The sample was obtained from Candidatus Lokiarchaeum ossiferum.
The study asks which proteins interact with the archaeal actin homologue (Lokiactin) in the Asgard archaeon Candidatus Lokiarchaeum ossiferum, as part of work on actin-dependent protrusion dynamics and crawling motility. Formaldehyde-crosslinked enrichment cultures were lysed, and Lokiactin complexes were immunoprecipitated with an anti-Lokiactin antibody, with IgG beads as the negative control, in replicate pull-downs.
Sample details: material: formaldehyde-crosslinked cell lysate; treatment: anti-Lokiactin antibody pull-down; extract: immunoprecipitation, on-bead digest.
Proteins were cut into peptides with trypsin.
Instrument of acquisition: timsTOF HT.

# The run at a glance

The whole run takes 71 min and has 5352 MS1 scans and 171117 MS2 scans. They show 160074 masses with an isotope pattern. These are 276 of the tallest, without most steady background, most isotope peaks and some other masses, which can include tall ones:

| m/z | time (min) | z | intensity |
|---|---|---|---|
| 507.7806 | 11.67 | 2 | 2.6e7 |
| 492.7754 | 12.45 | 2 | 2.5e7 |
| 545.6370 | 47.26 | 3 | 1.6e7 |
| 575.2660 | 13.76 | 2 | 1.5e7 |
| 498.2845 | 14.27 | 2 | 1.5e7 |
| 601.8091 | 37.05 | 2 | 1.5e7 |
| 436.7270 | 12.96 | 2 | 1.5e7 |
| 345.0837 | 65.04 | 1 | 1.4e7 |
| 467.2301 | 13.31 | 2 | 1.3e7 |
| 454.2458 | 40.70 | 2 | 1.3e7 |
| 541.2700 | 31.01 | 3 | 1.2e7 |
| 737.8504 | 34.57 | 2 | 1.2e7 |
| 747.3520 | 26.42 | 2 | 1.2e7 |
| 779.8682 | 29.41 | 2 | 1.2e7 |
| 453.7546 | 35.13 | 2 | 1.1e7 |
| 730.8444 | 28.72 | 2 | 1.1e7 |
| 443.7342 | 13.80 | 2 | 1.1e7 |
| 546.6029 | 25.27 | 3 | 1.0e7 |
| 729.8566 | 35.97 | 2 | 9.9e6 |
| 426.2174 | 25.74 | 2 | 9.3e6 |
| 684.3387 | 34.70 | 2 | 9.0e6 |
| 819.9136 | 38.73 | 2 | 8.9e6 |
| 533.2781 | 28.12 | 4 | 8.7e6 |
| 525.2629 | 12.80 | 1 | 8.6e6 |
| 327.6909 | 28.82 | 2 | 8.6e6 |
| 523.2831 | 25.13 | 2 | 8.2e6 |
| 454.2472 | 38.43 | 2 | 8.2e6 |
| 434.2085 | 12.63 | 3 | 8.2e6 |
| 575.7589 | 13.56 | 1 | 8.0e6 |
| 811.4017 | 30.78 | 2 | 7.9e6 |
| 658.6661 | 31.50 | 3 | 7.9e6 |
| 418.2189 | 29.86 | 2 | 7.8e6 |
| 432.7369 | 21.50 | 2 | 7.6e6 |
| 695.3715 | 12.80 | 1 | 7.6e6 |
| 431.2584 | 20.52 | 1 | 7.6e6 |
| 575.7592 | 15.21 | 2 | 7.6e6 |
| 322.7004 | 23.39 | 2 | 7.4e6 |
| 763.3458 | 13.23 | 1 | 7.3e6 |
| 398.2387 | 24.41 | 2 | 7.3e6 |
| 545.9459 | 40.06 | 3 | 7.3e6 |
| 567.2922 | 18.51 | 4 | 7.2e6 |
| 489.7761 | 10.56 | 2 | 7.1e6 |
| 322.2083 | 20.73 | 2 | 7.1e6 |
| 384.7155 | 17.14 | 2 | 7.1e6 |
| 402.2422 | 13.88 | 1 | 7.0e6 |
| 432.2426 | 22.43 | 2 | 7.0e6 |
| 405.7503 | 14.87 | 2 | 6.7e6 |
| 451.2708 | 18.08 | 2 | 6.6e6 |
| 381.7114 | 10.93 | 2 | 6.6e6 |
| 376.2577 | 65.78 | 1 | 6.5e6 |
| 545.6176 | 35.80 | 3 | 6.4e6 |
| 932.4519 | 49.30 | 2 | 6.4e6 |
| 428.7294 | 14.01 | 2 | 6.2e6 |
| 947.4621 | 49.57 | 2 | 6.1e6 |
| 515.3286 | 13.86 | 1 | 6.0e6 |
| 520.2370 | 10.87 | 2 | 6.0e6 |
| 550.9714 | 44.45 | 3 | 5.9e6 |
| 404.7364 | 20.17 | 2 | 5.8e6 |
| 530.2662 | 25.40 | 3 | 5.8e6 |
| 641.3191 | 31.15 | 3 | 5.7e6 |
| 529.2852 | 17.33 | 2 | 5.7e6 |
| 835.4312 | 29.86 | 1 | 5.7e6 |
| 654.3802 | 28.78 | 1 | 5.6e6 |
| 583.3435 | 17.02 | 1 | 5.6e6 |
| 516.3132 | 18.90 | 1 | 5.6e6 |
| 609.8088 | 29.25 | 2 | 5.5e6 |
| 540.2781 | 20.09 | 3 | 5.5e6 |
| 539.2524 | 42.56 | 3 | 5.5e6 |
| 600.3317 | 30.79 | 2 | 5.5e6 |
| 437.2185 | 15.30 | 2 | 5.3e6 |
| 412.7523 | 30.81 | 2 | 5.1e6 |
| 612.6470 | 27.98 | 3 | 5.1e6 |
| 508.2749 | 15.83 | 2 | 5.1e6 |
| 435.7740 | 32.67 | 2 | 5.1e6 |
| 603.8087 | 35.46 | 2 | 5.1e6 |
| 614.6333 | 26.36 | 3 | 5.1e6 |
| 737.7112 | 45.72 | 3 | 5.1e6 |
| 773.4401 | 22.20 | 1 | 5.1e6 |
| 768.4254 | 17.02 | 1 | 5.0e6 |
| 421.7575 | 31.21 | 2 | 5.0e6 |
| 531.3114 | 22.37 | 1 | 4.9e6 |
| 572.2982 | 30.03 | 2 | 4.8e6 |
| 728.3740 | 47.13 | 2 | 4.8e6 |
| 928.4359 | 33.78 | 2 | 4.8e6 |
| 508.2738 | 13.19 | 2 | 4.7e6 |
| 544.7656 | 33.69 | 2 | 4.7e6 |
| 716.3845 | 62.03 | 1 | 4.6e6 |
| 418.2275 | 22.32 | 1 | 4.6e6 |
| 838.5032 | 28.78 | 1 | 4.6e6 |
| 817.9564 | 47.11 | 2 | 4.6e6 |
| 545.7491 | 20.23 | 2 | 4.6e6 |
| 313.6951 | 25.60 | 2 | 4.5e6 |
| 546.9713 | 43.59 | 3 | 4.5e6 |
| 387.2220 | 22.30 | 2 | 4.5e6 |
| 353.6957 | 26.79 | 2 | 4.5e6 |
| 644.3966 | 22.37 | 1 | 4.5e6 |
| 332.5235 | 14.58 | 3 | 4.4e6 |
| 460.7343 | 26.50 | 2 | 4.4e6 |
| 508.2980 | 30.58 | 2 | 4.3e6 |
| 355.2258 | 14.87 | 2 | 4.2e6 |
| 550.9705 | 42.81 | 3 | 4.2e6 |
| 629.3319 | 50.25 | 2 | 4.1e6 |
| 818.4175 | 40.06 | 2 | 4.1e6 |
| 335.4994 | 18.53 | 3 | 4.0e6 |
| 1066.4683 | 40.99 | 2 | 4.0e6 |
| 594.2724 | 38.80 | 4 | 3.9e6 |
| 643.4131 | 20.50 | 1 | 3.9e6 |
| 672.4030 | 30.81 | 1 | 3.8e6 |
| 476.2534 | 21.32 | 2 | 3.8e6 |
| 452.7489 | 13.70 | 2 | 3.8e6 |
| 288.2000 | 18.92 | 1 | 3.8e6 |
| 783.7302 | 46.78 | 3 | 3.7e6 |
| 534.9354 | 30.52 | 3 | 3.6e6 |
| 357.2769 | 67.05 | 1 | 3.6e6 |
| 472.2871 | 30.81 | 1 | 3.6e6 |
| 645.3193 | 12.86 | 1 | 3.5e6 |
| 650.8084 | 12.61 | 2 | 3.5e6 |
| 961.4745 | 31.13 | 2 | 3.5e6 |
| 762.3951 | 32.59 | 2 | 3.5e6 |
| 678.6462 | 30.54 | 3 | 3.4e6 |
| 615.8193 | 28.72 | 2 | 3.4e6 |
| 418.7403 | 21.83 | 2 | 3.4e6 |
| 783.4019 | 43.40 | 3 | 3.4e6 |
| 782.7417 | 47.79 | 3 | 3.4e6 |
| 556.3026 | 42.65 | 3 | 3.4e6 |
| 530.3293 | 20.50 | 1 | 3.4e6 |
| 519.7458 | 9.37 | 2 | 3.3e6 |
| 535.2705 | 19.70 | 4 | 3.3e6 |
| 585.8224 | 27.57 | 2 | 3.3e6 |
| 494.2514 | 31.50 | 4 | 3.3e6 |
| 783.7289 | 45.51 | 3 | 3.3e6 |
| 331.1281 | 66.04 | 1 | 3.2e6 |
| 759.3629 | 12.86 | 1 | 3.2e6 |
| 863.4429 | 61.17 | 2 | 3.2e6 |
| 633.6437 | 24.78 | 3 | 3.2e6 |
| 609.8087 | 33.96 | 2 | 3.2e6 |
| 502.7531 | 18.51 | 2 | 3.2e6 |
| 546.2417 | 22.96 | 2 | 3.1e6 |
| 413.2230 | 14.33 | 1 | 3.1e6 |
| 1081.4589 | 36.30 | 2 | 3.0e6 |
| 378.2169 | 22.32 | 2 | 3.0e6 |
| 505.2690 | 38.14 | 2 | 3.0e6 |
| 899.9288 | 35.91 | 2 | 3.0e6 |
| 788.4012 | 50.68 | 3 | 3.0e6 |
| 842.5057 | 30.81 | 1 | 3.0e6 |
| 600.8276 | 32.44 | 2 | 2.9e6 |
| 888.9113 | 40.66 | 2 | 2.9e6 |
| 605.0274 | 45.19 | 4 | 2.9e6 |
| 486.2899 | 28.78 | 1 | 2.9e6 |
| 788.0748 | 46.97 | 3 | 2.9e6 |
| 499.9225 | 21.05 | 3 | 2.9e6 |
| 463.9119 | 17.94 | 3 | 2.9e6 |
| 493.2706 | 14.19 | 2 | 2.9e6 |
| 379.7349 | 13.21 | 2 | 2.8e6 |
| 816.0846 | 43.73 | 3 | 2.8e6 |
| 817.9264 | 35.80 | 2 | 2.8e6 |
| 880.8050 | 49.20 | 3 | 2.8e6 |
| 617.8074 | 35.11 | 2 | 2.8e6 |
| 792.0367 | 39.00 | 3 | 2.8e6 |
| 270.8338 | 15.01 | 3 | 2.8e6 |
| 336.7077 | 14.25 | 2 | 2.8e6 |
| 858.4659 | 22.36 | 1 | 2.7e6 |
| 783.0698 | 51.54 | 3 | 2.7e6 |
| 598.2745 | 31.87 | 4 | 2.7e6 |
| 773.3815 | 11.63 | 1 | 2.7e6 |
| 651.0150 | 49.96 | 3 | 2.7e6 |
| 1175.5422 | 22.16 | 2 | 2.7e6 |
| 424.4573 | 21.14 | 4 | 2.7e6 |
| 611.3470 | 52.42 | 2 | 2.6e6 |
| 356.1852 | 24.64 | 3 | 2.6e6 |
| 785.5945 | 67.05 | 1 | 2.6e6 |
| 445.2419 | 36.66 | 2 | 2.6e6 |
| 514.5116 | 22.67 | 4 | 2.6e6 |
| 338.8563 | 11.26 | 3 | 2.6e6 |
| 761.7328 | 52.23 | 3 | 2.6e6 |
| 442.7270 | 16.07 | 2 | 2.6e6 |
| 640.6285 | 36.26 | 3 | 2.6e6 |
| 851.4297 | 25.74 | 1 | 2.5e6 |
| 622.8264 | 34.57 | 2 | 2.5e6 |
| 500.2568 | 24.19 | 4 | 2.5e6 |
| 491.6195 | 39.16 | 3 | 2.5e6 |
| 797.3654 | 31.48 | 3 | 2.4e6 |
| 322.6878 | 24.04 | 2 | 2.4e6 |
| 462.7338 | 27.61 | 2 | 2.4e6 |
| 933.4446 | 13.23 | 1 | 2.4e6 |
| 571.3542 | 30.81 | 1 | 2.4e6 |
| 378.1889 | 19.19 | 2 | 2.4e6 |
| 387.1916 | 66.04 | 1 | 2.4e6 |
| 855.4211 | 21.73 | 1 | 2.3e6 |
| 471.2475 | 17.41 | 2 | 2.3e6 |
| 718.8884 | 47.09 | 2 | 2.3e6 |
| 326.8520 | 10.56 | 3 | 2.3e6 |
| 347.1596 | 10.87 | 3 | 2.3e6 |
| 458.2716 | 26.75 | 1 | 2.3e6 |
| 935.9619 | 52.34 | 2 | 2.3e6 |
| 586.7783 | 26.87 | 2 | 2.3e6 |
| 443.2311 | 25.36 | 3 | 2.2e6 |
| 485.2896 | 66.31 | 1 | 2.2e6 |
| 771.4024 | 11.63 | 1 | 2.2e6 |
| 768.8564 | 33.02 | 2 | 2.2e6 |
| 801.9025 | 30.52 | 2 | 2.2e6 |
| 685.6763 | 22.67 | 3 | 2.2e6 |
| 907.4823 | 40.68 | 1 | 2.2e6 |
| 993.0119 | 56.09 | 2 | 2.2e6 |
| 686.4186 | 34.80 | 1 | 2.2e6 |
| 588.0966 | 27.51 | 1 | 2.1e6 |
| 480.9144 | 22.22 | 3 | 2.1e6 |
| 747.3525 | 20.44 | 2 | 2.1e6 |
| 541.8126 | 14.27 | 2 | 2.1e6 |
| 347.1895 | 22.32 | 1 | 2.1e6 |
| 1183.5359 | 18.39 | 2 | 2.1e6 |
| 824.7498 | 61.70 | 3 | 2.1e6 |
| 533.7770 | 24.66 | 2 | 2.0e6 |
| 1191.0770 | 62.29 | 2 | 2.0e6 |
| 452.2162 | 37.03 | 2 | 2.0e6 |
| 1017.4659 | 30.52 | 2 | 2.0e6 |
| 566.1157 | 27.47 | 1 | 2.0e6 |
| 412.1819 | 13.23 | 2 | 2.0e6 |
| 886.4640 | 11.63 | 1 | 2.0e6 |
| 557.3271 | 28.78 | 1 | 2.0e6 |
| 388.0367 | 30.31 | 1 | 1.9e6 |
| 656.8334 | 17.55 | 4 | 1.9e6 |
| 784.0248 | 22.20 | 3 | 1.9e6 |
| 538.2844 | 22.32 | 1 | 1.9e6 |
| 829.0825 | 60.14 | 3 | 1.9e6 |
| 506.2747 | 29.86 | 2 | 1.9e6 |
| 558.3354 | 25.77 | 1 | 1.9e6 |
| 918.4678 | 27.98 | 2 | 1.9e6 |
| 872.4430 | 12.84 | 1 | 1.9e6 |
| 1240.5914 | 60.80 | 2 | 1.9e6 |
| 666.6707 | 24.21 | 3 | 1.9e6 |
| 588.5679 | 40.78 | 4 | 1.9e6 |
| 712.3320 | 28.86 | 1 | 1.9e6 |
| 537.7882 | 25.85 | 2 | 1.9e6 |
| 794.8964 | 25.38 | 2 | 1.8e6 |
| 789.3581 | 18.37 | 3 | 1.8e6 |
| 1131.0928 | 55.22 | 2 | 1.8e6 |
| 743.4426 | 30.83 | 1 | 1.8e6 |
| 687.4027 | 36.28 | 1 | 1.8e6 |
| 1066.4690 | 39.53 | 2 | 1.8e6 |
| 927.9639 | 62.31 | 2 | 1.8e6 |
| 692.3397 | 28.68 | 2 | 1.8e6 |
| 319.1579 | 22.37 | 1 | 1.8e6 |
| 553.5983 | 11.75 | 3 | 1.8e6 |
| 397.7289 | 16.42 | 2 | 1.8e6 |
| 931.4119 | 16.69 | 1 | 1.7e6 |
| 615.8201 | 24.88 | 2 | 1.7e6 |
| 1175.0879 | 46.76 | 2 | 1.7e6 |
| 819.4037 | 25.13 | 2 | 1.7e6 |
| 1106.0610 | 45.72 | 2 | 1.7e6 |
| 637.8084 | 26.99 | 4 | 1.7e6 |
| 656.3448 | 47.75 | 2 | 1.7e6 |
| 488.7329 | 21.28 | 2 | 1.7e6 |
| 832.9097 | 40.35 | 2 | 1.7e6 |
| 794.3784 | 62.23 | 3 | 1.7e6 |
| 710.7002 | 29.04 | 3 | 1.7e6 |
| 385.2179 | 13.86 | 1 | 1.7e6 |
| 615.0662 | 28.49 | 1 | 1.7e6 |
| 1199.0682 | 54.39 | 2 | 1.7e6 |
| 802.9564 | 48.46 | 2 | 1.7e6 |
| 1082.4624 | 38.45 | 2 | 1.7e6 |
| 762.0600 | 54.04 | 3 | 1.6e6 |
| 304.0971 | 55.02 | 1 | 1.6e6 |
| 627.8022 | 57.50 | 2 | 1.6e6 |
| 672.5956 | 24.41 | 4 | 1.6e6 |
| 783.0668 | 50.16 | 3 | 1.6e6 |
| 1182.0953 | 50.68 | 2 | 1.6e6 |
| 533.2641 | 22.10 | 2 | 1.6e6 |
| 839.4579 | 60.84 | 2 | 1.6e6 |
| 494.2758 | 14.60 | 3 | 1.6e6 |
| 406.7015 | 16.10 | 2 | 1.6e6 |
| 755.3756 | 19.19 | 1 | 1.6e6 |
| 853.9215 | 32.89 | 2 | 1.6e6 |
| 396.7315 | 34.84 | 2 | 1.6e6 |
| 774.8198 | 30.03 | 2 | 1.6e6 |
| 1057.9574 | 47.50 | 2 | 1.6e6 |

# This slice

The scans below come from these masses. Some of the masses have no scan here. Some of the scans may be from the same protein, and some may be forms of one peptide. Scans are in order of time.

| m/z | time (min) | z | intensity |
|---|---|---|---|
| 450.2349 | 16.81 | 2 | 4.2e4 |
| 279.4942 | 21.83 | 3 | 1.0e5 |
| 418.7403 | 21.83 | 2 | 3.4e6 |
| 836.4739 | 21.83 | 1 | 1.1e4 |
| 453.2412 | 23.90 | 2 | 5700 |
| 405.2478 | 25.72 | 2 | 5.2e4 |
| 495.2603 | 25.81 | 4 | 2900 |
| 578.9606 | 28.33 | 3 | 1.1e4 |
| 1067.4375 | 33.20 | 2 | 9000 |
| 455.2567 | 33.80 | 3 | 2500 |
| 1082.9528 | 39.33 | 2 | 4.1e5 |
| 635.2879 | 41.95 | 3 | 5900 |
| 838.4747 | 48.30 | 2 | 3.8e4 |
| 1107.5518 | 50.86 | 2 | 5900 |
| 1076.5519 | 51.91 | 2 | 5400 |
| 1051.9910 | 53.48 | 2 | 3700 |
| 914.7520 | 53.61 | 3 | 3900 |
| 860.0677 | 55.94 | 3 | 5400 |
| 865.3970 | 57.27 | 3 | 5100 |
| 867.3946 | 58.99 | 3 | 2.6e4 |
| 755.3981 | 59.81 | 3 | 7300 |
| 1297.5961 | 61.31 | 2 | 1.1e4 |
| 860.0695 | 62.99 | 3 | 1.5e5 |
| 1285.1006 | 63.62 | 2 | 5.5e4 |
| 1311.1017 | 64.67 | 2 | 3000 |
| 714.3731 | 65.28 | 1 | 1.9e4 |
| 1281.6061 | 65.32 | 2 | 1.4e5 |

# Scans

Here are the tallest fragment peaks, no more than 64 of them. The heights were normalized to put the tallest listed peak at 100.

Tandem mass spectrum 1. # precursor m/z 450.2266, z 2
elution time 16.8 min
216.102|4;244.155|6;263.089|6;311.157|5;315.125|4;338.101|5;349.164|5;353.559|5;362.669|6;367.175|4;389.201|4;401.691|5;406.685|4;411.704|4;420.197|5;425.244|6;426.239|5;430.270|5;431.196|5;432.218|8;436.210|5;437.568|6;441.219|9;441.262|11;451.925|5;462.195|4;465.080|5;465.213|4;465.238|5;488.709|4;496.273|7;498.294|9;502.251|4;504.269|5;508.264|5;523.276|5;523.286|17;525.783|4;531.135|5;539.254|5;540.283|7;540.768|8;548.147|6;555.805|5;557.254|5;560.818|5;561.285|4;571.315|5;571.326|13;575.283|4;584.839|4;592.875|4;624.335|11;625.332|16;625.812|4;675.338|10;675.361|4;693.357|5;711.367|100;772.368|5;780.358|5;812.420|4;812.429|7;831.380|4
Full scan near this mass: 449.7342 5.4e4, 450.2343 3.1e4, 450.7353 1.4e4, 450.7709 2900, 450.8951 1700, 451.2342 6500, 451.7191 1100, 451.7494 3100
Fragment annotation: 523.286 [y5]; 624.335 [y6]; 711.367 [y7]; 812.420 [y8]; 693.357 [y7-H2O]; 441.219 [p-H2O++]
Call: STSTATGFK (prob. 0.98)

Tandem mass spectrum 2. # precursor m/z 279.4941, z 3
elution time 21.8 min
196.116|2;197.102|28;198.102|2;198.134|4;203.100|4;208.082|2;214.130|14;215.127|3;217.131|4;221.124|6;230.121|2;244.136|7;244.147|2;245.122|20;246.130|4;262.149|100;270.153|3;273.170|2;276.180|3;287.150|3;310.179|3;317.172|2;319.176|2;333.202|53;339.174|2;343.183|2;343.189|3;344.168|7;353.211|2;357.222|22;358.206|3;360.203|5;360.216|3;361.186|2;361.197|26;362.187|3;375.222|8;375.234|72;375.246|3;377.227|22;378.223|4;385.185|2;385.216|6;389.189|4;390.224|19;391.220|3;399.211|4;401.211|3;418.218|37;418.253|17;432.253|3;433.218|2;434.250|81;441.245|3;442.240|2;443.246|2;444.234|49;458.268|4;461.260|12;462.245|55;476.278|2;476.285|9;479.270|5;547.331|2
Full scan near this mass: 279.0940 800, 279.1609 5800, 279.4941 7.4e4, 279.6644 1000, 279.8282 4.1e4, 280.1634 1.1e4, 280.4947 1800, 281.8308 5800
Fragment annotation: 262.149 [y2]; 375.234 [y3]; 476.285 [y4]; 390.224 [y6++]; 214.130 [b2]; 361.197 [b3]; 462.245 [b4]; 244.136 [y2-H2O]; 245.122 [y2-NH3]; 357.222 [y3-H2O]; 358.206 [y3-NH3]; 458.268 [y4-H2O]; 196.116 [b2-H2O]; 197.102 [b2-NH3]; 343.189 [b3-H2O]; 344.168 [b3-NH3]; 444.234 [b4-H2O]; 333.202 [a3]; 434.250 [a4]; 198.102 [b2-NH3 iso1]
Call: GRFTISR (prob. 0.90); GRFTLSR (prob. 0.10)

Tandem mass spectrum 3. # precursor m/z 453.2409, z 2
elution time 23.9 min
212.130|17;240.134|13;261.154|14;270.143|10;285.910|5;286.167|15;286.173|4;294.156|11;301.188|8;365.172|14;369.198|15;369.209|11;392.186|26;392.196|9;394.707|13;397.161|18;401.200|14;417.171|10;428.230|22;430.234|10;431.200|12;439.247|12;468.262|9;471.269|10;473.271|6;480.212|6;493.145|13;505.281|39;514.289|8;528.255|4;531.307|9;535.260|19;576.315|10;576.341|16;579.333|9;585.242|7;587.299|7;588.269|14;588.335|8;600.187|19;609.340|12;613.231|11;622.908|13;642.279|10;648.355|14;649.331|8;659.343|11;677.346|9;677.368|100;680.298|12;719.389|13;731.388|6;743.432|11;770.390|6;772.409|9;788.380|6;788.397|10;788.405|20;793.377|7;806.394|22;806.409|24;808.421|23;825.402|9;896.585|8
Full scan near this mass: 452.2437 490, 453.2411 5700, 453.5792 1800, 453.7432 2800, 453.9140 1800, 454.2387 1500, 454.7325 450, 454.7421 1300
Fragment annotation: 261.154 [y2]; 392.196 [y3]; 505.281 [y4]; 576.315 [y5]; 677.368 [y6]; 806.409 [y7]; 401.200 [b4]; 514.289 [b5]; 659.343 [y6-H2O]; 788.397 [y7-H2O]; 394.707 [y7-H2O++]
Call: VETALMNK (prob. 0.99)

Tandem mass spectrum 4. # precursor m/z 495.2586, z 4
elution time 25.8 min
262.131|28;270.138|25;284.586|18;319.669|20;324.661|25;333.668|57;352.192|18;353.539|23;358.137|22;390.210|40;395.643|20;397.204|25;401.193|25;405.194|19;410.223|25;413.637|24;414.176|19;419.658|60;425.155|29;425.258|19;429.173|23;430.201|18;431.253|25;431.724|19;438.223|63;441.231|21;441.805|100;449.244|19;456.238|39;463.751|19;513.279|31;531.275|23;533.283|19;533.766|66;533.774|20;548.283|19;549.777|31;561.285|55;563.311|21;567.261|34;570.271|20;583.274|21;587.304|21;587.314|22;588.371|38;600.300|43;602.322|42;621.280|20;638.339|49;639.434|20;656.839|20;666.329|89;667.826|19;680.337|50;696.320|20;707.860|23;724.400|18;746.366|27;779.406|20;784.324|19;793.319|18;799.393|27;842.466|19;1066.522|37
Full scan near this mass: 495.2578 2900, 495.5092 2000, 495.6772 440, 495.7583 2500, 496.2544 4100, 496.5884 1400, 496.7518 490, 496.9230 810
Fragment annotation: 561.285 [y5]; 799.393 [y7]; 549.777 [y10++]; 600.300 [y11++]; 656.839 [y12++]; 438.223 [b4]; 567.261 [b5]; 666.329 [b6]; 333.668 [b6++]; 779.406 [b7]; 390.210 [b7++]; 1066.522 [b10]; 533.766 [b10++]; 456.238 [y4-H2O]; 680.337 [y6-H2O]; 324.661 [b6-H2O++]; 431.724 [b8-H2O++]; 410.223 [a4]; 638.339 [a6]
Call: SRGHEVITADLTHSPETK (prob. 0.90)

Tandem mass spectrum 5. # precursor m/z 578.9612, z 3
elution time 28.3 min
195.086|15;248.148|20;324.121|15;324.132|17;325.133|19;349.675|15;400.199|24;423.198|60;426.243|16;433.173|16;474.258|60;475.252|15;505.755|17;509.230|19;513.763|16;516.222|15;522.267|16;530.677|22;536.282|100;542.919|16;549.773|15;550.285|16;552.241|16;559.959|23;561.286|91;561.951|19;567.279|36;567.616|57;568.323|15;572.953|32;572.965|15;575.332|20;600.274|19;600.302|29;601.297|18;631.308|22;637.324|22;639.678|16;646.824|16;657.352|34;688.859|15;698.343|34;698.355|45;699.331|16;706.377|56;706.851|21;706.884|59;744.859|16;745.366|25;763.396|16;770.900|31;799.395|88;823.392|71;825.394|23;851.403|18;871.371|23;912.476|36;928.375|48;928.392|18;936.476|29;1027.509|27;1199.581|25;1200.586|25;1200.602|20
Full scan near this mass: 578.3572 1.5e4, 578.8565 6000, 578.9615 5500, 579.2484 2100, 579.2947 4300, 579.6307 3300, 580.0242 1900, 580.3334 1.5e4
Against scan 4, the neutral mass is about 243.14 Da lighter. The peaks in common include scan 4's y5, y7, y10++ and y11++. Shifted by that mass: scan 4's b4 to 195.086 (b2 here), b10 to 823.392 (b8 here).
Fragment annotation: 474.258 [y4]; 561.286 [y5]; 698.343 [y6]; 349.675 [y6++]; 799.395 [y7]; 400.199 [y7++]; 912.476 [y8]; 1027.509 [y9]; 549.773 [y10++]; 1199.581 [y11]; 600.302 [y11++]; 706.377 [y13++]; 770.900 [y14++]; 195.086 [b2]; 324.132 [b3]; 423.198 [b4]; 536.282 [b5]; 637.324 [b6]; 823.392 [b8]; 936.476 [b9]; 631.308 [b12++]; 572.953 [p-H2O+++]; 706.884 [y13++ iso1]; 1200.586 [y11 iso1]
Call: GHEVITADLTHSPETK (prob. 0.99)

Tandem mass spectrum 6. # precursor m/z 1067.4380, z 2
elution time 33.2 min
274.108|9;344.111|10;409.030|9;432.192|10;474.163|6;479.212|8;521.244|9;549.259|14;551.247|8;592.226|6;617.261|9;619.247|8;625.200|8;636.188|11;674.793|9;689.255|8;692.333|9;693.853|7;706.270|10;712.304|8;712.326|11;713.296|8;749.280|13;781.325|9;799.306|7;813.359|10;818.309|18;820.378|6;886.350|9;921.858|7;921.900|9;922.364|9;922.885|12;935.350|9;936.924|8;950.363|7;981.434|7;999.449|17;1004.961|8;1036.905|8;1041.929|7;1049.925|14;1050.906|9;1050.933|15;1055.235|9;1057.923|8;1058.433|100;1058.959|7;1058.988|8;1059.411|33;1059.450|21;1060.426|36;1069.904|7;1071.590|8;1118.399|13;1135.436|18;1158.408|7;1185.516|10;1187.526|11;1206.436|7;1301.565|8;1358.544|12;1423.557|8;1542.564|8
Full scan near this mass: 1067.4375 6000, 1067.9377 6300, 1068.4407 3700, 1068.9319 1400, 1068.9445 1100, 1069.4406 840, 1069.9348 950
Fragment annotation: 549.259 [y5]; 712.304 [y6]; 813.359 [y7]; 999.449 [y8]; 1185.516 [y10]; 886.350 [y16++]; 921.858 [y17++]; 592.226 [b5]; 706.270 [b6]; 1135.436 [b11]; 981.434 [y8-H2O]; 689.255 [b6-NH3]; 1118.399 [b11-NH3]; 1058.433 [p-H2O++]; 922.364 [y17++ iso1]
Call: QYANDNGADGEWTYDDATK (prob. 0.75)

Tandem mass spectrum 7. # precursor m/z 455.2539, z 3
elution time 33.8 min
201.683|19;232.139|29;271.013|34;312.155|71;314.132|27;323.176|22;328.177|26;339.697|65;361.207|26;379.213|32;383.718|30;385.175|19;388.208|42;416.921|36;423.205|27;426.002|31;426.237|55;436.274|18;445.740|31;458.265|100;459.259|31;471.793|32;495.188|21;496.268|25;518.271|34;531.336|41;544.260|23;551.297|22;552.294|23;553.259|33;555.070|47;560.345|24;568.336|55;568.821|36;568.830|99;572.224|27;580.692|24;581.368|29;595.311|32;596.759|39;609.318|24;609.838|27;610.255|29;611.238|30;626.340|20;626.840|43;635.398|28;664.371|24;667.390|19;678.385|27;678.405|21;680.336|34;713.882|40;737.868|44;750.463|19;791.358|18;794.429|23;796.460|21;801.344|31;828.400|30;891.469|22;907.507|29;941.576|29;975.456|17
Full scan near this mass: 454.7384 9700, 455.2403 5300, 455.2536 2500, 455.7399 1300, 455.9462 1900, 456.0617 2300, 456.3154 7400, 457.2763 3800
Fragment annotation: 361.207 [y3]; 458.265 [y4]; 941.576 [y8]; 568.336 [y10++]; 416.921 [y11+++]; 423.205 [b4]; 551.297 [b5]; 664.371 [b6]; 609.318 [b11++]; 796.460 [y7-NH3]; 388.208 [b7-H2O++]
Call: DLGHKIEIPVDK (prob. 0.95)

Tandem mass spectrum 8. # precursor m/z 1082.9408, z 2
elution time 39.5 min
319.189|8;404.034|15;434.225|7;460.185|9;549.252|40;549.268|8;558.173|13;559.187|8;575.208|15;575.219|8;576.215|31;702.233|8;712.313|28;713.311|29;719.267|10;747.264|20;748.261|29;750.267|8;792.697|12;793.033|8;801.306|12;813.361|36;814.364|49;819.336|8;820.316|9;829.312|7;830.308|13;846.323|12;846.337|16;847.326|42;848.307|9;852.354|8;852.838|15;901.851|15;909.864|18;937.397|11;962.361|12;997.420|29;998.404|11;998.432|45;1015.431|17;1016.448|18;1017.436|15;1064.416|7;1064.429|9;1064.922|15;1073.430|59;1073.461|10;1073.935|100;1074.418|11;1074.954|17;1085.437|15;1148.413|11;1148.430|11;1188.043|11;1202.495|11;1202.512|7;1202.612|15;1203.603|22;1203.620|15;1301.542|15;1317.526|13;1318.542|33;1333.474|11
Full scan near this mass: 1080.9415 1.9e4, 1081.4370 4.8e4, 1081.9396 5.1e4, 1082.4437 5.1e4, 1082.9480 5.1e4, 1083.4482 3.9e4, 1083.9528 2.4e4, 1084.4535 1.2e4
Fragment annotation: no assignments
Call: none found

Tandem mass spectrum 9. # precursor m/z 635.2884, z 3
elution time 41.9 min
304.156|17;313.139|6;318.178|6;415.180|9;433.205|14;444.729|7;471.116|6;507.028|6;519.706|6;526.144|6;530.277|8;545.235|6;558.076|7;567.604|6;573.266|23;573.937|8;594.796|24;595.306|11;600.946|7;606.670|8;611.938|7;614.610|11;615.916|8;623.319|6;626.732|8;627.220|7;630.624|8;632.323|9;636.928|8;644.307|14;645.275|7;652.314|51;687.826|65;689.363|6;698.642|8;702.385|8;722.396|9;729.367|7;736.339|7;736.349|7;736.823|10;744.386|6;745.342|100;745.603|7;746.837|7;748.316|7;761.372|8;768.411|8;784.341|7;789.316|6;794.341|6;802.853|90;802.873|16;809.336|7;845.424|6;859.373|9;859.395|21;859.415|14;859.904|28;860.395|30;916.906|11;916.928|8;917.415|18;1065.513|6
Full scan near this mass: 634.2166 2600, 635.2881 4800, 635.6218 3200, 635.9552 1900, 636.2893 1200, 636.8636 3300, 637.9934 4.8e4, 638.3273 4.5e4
Fragment annotation: 304.156 [y2]; 433.205 [y3]; 702.385 [y5]; 530.277 [y8++]; 594.796 [y9++]; 652.314 [y10++]; 687.826 [y11++]; 745.342 [y12++]; 802.853 [y13++]; 859.395 [y14++]; 573.266 [y14+++]; 916.906 [y15++]; 415.180 [b4]; 736.339 [b13++]; 736.823 [y12-NH3++]; 794.341 [y13-NH3++]; 859.904 [y14++ iso1]; 917.415 [y15++ iso1]
Call: ADLDDADEEVERLEER (prob. 0.99)

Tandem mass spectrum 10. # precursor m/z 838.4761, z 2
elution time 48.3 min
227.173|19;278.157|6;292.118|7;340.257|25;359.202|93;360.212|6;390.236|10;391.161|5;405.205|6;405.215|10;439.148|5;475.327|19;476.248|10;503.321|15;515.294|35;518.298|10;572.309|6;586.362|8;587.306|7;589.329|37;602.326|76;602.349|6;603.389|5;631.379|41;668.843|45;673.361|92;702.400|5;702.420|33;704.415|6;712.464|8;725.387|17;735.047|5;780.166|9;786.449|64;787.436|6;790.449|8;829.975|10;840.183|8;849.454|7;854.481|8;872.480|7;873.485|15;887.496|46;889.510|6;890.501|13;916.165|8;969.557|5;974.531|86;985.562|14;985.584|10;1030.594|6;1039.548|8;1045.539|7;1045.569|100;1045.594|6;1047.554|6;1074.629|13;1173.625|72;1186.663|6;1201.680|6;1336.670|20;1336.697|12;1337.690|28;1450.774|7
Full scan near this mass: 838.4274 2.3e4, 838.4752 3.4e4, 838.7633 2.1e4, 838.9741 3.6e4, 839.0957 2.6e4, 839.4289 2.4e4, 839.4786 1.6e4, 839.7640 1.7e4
Fragment annotation: 359.202 [y3]; 515.294 [y5]; 602.326 [y6]; 673.361 [y7]; 786.449 [y8]; 887.496 [y9]; 974.531 [y10]; 1045.569 [y11]; 1336.697 [y13]; 227.173 [b2]; 340.257 [b3]; 503.321 [b4]; 1201.680 [b12-NH3]; 475.327 [a4]; 829.975 [p-NH3++]; 390.236 [internal-LIY]
Call: LLIYKASTLASGVPSR (prob. 0.90)

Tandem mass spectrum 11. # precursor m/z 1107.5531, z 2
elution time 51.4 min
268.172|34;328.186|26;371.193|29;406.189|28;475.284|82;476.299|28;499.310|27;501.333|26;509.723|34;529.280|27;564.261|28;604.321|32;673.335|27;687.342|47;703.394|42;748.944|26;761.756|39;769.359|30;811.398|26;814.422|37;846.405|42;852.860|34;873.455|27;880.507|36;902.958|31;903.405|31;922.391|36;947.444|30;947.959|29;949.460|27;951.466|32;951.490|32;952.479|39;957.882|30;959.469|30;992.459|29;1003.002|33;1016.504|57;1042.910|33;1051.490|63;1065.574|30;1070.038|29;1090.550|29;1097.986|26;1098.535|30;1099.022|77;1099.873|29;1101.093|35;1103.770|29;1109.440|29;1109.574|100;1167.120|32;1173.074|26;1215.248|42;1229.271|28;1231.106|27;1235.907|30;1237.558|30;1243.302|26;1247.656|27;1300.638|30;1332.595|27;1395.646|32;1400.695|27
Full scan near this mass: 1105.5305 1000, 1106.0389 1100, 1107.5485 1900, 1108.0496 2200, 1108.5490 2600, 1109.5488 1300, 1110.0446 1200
Fragment annotation: 475.284 [y4]; 604.321 [y5]; 703.394 [y6]; 1400.695 [y11]; 814.422 [y13++]; 328.186 [b3]; 1090.550 [b10]; 992.459 [y17-H2O++]; 1098.535 [p-H2O++]; 1099.022 [p-NH3++]
Call: IVDSDGNLIYEEYVETQVK (prob. 0.90)

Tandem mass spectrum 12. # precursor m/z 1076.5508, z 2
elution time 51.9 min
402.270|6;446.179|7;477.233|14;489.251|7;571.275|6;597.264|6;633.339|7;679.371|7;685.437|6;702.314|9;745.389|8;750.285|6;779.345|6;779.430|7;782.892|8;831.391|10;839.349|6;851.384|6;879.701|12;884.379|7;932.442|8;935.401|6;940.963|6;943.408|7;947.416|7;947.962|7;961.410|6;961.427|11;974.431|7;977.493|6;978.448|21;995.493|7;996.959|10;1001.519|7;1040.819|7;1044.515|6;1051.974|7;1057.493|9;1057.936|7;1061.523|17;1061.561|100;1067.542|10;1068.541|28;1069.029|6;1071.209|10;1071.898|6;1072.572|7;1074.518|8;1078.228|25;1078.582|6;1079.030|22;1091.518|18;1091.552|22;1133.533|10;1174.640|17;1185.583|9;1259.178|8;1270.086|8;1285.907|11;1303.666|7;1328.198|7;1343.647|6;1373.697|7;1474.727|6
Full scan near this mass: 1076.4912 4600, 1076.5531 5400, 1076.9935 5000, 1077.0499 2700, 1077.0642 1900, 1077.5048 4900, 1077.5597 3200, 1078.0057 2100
Fragment annotation: 402.270 [y4]; 679.371 [y6]; 1061.561 [y10]; 1174.640 [y11]; 782.892 [y14++]; 940.963 [y17++]; 831.391 [b8]; 978.448 [b9]; 1091.552 [b10]; 1044.515 [y10-NH3]; 932.442 [y17-NH3++]; 571.275 [b6-NH3]; 961.427 [b9-NH3]; 1074.518 [b10-NH3]; 1067.542 [p-H2O++]
Call: TVANTTENFIPGEVYNIAAK (prob. 0.90)

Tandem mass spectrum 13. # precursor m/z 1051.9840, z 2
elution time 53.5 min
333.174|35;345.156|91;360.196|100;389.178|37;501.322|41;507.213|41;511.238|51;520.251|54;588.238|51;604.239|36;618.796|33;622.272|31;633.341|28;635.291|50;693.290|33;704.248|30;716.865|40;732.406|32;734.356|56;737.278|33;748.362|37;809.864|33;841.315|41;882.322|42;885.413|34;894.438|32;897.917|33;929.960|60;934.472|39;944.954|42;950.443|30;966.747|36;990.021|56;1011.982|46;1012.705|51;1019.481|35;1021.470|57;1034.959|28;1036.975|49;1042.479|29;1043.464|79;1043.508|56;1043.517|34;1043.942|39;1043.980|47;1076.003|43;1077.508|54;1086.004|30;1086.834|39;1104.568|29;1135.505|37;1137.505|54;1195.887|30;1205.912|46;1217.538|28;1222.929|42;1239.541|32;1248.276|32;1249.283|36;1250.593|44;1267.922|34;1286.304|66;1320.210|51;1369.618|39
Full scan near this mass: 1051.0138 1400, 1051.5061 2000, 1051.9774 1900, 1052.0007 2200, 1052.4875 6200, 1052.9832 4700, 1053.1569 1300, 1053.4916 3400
Fragment annotation: 360.196 [y3]; 950.443 [y8]; 1021.470 [y9]; 511.238 [y9++]; 1135.505 [y10]; 1369.618 [y12]; 345.156 [b3]; 734.356 [b6]; 1250.593 [b11]; 604.239 [b5-NH3]; 1043.464 [p-NH3++]
Call: NMVEFISFNAPENSYQGR (prob. 0.90)

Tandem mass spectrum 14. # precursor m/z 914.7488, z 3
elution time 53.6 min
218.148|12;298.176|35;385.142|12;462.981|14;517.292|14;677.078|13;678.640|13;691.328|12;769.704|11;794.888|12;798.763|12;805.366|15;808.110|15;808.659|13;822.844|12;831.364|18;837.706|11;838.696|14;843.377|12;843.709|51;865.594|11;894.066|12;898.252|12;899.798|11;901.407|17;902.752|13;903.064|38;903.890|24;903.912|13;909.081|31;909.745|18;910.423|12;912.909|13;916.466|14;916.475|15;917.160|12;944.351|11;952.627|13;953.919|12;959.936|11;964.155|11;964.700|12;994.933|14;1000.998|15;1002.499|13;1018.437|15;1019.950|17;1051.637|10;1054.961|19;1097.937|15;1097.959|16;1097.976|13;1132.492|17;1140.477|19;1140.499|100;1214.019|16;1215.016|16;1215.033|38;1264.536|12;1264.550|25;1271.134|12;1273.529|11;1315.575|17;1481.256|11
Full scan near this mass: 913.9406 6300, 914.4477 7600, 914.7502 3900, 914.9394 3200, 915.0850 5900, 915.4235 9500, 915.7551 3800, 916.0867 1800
Fragment annotation: 903.890 [y15++]; 1140.499 [y20++]; 1214.019 [y21++]; 1264.550 [y22++]; 298.176 [b3-H2O]; 959.936 [b17-NH3++]; 909.081 [p-NH3+++]
Call: LTTFSSAEVYGDYRDVMAEDVMDK (prob. 0.60)

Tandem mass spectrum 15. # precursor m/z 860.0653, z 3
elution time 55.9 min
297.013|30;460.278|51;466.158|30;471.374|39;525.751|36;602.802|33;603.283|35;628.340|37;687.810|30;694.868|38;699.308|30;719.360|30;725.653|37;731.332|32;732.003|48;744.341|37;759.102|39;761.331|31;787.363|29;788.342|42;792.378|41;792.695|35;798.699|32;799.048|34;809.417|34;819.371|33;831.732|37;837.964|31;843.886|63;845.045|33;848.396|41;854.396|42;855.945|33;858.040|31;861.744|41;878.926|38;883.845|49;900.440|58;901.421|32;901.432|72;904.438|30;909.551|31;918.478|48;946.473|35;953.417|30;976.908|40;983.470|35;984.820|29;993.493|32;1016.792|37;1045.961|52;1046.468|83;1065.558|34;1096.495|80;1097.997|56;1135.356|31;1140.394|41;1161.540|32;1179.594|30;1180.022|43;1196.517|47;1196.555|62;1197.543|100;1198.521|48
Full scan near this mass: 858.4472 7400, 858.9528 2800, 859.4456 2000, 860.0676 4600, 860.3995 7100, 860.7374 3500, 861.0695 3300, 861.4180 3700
Fragment annotation: 603.283 [y10++]; 843.886 [y14++]; 900.440 [y15++]; 1045.961 [y17++]; 1096.495 [y18++]; 1196.555 [y20++]; 761.331 [b7-H2O]; 1046.468 [b10-NH3]; 854.396 [p-NH3+++]
Call: SVSLTC(+57.02)MINGFYPSDISVEW(+15.99)EK (prob. 0.15); SVSLTC(+57.02)MINGFYP(+15.99)SDISVEWEK (prob. 0.10)

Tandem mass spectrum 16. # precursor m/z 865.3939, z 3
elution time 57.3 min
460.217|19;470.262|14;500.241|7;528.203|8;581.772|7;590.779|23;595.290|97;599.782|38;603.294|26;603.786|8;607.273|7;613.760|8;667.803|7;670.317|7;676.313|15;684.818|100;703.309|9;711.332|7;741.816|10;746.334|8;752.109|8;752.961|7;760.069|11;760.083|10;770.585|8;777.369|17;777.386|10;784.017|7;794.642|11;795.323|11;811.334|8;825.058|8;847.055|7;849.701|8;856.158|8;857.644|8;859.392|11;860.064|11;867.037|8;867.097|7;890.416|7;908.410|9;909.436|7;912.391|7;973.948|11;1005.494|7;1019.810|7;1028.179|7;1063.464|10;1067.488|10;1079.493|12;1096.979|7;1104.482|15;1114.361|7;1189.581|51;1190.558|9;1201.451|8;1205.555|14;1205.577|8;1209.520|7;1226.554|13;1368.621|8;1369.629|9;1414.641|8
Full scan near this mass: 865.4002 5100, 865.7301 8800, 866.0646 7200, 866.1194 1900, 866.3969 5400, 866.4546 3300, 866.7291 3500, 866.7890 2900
Fragment annotation: no assignments
Call: no reliable match

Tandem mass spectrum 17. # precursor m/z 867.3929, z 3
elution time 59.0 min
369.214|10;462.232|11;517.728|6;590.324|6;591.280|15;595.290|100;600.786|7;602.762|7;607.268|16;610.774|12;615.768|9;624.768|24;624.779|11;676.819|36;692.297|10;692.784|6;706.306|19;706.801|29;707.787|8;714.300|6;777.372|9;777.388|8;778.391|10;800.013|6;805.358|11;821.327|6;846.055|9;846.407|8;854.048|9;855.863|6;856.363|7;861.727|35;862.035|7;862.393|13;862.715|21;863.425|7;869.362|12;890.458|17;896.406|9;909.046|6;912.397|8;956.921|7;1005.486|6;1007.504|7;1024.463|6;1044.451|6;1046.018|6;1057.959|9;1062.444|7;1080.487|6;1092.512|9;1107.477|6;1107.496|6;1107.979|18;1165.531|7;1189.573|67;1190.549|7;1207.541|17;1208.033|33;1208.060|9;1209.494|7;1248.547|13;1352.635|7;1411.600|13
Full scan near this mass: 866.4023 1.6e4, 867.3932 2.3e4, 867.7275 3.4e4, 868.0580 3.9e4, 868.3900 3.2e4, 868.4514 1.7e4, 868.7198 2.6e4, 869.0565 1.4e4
Fragment annotation: no assignments
Call: no peptide assigned

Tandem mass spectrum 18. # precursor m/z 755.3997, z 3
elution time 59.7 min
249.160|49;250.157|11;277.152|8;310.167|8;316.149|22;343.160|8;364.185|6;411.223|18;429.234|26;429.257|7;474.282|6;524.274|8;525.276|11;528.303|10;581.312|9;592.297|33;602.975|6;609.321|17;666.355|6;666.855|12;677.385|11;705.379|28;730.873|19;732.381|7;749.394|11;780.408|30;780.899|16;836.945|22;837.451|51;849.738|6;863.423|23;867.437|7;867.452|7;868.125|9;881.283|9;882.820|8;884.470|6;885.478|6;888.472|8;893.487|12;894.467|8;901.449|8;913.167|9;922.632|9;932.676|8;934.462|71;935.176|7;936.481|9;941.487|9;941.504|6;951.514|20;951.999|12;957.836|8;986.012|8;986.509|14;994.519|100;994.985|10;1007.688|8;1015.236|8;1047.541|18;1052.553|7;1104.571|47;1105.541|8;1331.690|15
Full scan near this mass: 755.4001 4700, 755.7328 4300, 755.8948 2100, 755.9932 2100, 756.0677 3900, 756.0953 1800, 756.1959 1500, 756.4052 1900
Fragment annotation: 411.223 [y3]; 863.423 [y7]; 934.462 [y8]; 524.274 [y9++]; 1104.571 [y10]; 609.321 [y11++]; 1331.690 [y12]; 666.355 [y12++]; 730.873 [y13++]; 780.408 [y14++]; 836.945 [y15++]; 893.487 [y16++]; 994.519 [y18++]; 277.152 [b2]; 364.185 [b3]; 592.297 [b5]; 705.379 [b6]; 1047.541 [b9]; 986.012 [y18-NH3++]; 249.160 [a2]; 677.385 [a6]; 749.394 [p-H2O+++]; 316.149 [internal-ISD]; 343.160 [internal-VEN]; 429.234 [internal-ISDL]; 986.509 [y18-NH3++ iso1]
Call: YISDLIVENLGIADSHITYK (prob. 0.99)

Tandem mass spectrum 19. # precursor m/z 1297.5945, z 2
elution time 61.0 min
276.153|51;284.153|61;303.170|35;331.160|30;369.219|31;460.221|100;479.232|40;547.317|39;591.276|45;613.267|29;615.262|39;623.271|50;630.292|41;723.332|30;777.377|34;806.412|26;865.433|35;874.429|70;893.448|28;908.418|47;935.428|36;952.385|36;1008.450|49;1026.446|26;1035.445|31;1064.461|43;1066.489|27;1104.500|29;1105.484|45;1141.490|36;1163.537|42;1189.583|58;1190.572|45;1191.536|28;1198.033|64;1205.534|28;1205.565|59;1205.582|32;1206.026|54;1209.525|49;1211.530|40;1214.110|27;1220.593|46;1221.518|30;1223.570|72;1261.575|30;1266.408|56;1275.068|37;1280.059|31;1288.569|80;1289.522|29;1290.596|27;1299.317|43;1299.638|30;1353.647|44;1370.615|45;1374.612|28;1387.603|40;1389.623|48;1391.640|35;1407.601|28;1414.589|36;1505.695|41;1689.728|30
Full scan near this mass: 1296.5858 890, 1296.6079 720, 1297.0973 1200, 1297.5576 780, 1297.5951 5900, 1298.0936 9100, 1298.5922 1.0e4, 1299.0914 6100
Fragment annotation: 276.153 [y2]; 591.276 [y4]; 777.377 [y6]; 1189.583 [y10]; 1104.500 [y18++]; 369.219 [b4-H2O]; 630.292 [b6-H2O]; 1387.603 [b12-H2O]; 1288.569 [p-H2O++]
Call: SVSLTC(+57.02)M(+31.99)INGFYPSDISVEWEK (prob. 0.40)

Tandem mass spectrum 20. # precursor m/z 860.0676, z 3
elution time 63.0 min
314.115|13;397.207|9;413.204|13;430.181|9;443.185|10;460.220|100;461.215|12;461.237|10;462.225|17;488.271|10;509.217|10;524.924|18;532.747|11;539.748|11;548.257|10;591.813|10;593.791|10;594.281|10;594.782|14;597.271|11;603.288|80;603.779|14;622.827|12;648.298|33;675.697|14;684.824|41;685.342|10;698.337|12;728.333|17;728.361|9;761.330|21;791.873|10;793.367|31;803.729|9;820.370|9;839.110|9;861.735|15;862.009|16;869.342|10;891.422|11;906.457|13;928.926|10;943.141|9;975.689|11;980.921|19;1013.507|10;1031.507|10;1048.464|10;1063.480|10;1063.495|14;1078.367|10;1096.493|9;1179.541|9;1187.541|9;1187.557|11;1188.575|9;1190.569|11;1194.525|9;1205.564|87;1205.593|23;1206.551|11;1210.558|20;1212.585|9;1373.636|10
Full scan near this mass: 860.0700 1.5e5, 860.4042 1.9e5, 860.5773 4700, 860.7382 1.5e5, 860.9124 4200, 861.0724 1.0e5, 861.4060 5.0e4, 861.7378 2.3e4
Fragment annotation: 793.367 [y6]; 906.457 [y7]; 1205.564 [y10]; 603.288 [y10++]; 684.824 [y11++]; 1096.493 [y18++]; 488.271 [b5]; 648.298 [b6]; 1063.495 [b10]; 1210.558 [b11]; 1373.636 [b12]; 460.220 [y3-H2O]; 1187.557 [y10-H2O]; 594.281 [y10-H2O++]; 594.782 [y10-NH3++]; 891.422 [y15-H2O++]; 1187.541 [y20-H2O++]; 761.330 [b7-H2O]; 413.204 [internal-PSDI]
Call: SVSLTC(+57.02)MINGFYPSDISVEW(+15.99)EK (prob. 0.35)

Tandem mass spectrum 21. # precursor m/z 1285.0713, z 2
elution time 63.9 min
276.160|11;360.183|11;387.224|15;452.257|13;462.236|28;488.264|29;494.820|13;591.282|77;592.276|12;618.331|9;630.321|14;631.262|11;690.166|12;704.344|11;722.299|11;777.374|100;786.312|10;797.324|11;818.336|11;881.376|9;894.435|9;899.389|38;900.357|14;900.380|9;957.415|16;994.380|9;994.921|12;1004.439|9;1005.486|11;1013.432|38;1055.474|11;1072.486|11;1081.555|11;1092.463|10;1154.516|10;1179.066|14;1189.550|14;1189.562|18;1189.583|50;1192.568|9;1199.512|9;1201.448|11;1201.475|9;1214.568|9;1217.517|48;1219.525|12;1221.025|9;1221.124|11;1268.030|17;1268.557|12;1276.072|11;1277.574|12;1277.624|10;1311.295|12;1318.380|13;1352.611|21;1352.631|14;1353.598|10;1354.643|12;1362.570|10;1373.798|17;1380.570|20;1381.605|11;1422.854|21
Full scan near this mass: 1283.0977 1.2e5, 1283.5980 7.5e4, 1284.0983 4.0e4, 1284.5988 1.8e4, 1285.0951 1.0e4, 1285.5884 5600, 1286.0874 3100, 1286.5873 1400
Fragment annotation: 276.160 [y2]; 462.236 [y3]; 591.282 [y4]; 777.374 [y6]; 1005.486 [y8]; 1189.583 [y10]; 1352.631 [y11]; 387.224 [b4]; 488.264 [b5]; 786.312 [b7]; 899.389 [b8]; 1013.432 [b9]; 1217.517 [b11]; 1380.570 [b12]; 722.299 [b7-CH4SO]; 881.376 [b8-H2O]; 1199.512 [b11-H2O]; 1362.570 [b12-H2O]; 1276.072 [p-H2O++]
Call: SVSLTC(+47.98)M(+15.99)INGFYPSDISVEWEK (prob. 0.90)

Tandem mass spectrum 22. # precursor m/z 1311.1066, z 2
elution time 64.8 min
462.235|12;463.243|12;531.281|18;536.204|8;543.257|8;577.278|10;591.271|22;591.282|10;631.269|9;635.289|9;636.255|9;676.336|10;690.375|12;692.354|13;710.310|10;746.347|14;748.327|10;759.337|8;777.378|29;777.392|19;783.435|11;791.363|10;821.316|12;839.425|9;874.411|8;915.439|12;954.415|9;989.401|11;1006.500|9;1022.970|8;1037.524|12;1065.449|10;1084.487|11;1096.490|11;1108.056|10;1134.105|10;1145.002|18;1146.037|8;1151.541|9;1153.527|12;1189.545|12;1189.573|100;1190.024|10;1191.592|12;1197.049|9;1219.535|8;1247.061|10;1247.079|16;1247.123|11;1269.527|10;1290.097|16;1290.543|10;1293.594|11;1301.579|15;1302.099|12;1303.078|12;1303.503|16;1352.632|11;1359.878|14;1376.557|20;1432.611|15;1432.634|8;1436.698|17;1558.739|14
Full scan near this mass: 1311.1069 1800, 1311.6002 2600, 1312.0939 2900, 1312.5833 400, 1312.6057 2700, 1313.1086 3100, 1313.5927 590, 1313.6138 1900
Fragment annotation: 462.235 [y3]; 591.282 [y4]; 777.378 [y6]; 1189.573 [y10]; 1352.632 [y11]; 1096.490 [y18++]; 531.281 [b5]; 1065.449 [b9]; 1432.634 [b12]; 1302.099 [p-H2O++]
Call: (+43.01)-SVSLTC(+57.02)M(+15.99)INGFYPSDISVEWEK (prob. 0.35)

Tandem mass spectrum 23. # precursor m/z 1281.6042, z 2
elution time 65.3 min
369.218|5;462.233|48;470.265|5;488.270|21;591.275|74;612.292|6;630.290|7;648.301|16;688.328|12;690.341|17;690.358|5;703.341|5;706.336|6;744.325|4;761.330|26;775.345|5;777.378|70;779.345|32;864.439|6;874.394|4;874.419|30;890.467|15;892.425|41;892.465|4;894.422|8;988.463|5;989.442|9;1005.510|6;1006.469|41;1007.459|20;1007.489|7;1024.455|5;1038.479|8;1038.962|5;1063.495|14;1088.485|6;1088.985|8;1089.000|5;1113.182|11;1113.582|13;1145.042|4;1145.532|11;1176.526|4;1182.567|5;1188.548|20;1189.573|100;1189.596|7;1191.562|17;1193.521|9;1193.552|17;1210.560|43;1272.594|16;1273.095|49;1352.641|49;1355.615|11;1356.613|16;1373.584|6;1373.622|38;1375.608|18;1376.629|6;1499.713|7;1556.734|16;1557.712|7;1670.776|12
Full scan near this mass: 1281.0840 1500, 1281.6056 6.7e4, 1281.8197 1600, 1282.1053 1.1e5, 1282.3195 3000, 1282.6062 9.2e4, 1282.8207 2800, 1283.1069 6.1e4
Compared with scan 21, the neutral mass is about 6.93 Da lighter. The peaks in common include scan 21's b5, y3, y4, y6, y10 and y11. Shifted by that mass: that scan's b11 to 1210.560, b12 to 1373.622.
Fragment annotation: 462.233 [y3]; 591.275 [y4]; 690.341 [y5]; 777.378 [y6]; 890.467 [y7]; 1189.573 [y10]; 1352.641 [y11]; 1499.713 [y12]; 1556.734 [y13]; 1670.776 [y14]; 1088.485 [y18++]; 1145.042 [y19++]; 1188.548 [y20++]; 488.270 [b5]; 648.301 [b6]; 779.345 [b7]; 892.425 [b8]; 1006.469 [b9]; 1063.495 [b10]; 1210.560 [b11]; 1373.622 [b12]; 1557.712 [b14]; 369.218 [b4-H2O]; 470.265 [b5-H2O]; 630.290 [b6-H2O]; 761.330 [b7-H2O]; 874.419 [b8-H2O]; 988.463 [b9-H2O]; 989.442 [b9-NH3]; 1193.521 [b11-NH3]; 1355.615 [b12-H2O]; 1356.613 [b12-NH3]; 1182.567 [a11]; 1272.594 [p-H2O++]; 1273.095 [p-NH3++]; 1088.985 [y18++ iso1]
Call: SVSLTC(+57.02)MINGFYPSDISVEWEK (prob. 0.99)

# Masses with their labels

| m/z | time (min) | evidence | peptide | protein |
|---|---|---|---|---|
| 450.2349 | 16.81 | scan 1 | STSTATGFK | Uncharacterized protein (A0ABY6HW77) |
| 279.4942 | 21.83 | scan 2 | GRFTISR | - |
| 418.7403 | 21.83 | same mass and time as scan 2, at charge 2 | GRFTISR | - |
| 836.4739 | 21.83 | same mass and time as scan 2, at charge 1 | GRFTISR | - |
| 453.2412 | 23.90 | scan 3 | VETALMNK | Uncharacterized protein (A0ABY6HW53) |
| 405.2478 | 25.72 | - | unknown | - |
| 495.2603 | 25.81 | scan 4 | SRGHEVITADLTHSPETK | GDP-L-fucose synthase (A0ABY6HWW9) |
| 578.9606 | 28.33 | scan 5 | GHEVITADLTHSPETK | GDP-L-fucose synthase (A0ABY6HWW9) |
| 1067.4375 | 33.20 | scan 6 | QYANDNGADGEWTYDDATK (uncertain) | - |
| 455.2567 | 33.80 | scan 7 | DLGHKIEIPVDK | GDP-L-fucose synthase (A0ABY6HWW9) |
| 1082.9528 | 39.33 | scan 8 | unknown | - |
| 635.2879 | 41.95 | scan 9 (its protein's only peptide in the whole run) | ADLDDADEEVERLEER | Uncharacterized protein (A0ABY6HNT1) (rests on one peptide) |
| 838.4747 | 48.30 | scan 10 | LLIYKASTLASGVPSR | - |
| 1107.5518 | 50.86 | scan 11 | IVDSDGNLIYEEYVETQVK | Uncharacterized protein (A0ABY6HW77) |
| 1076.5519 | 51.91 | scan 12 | TVANTTENFIPGEVYNIAAK | GDP-L-fucose synthase (A0ABY6HWW9) |
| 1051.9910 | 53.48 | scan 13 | NMVEFISFNAPENSYQGR | Uncharacterized protein (A0ABY6HW77) |
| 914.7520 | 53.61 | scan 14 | LTTFSSAEVYGDYRDVMAEDVMDK (uncertain) | GDP-L-fucose synthase (A0ABY6HWW9), if the peptide is right |
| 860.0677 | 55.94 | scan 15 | SVSLTC(+57.02)MINGFYPSDISVEW(+15.99)EK (only a guess) | - |
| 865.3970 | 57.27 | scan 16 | unknown | - |
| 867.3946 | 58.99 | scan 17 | unknown | - |
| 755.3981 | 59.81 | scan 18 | YISDLIVENLGIADSHITYK | GDP-L-fucose synthase (A0ABY6HWW9) |
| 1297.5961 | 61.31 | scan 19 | SVSLTC(+57.02)M(+31.99)INGFYPSDISVEWEK (only a guess) | - |
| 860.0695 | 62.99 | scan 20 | SVSLTC(+57.02)MINGFYPSDISVEW(+15.99)EK (only a guess) | - |
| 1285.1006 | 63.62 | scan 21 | SVSLTC(+47.98)M(+15.99)INGFYPSDISVEWEK | - |
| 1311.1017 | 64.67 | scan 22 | (+43.01)-SVSLTC(+57.02)M(+15.99)INGFYPSDISVEWEK (only a guess) | - |
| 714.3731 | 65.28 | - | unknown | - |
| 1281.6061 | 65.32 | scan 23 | SVSLTC(+57.02)MINGFYPSDISVEWEK | - |

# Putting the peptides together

- Scans 1, 11 and 13: 3 peptides of Uncharacterized protein (NEF87_002897, A0ABY6HW77). These scans cover residues 267-275, 765-782 and 843-861 of its 897 residues.
- Scans 4, 5, 7, 12 and 18: 5 peptides of GDP-L-fucose synthase (NEF87_004309, A0ABY6HWW9). These scans cover residues 22-39, 214-233, 240-259 and 279-290 of its 313 residues. Scan 14 may belong here too.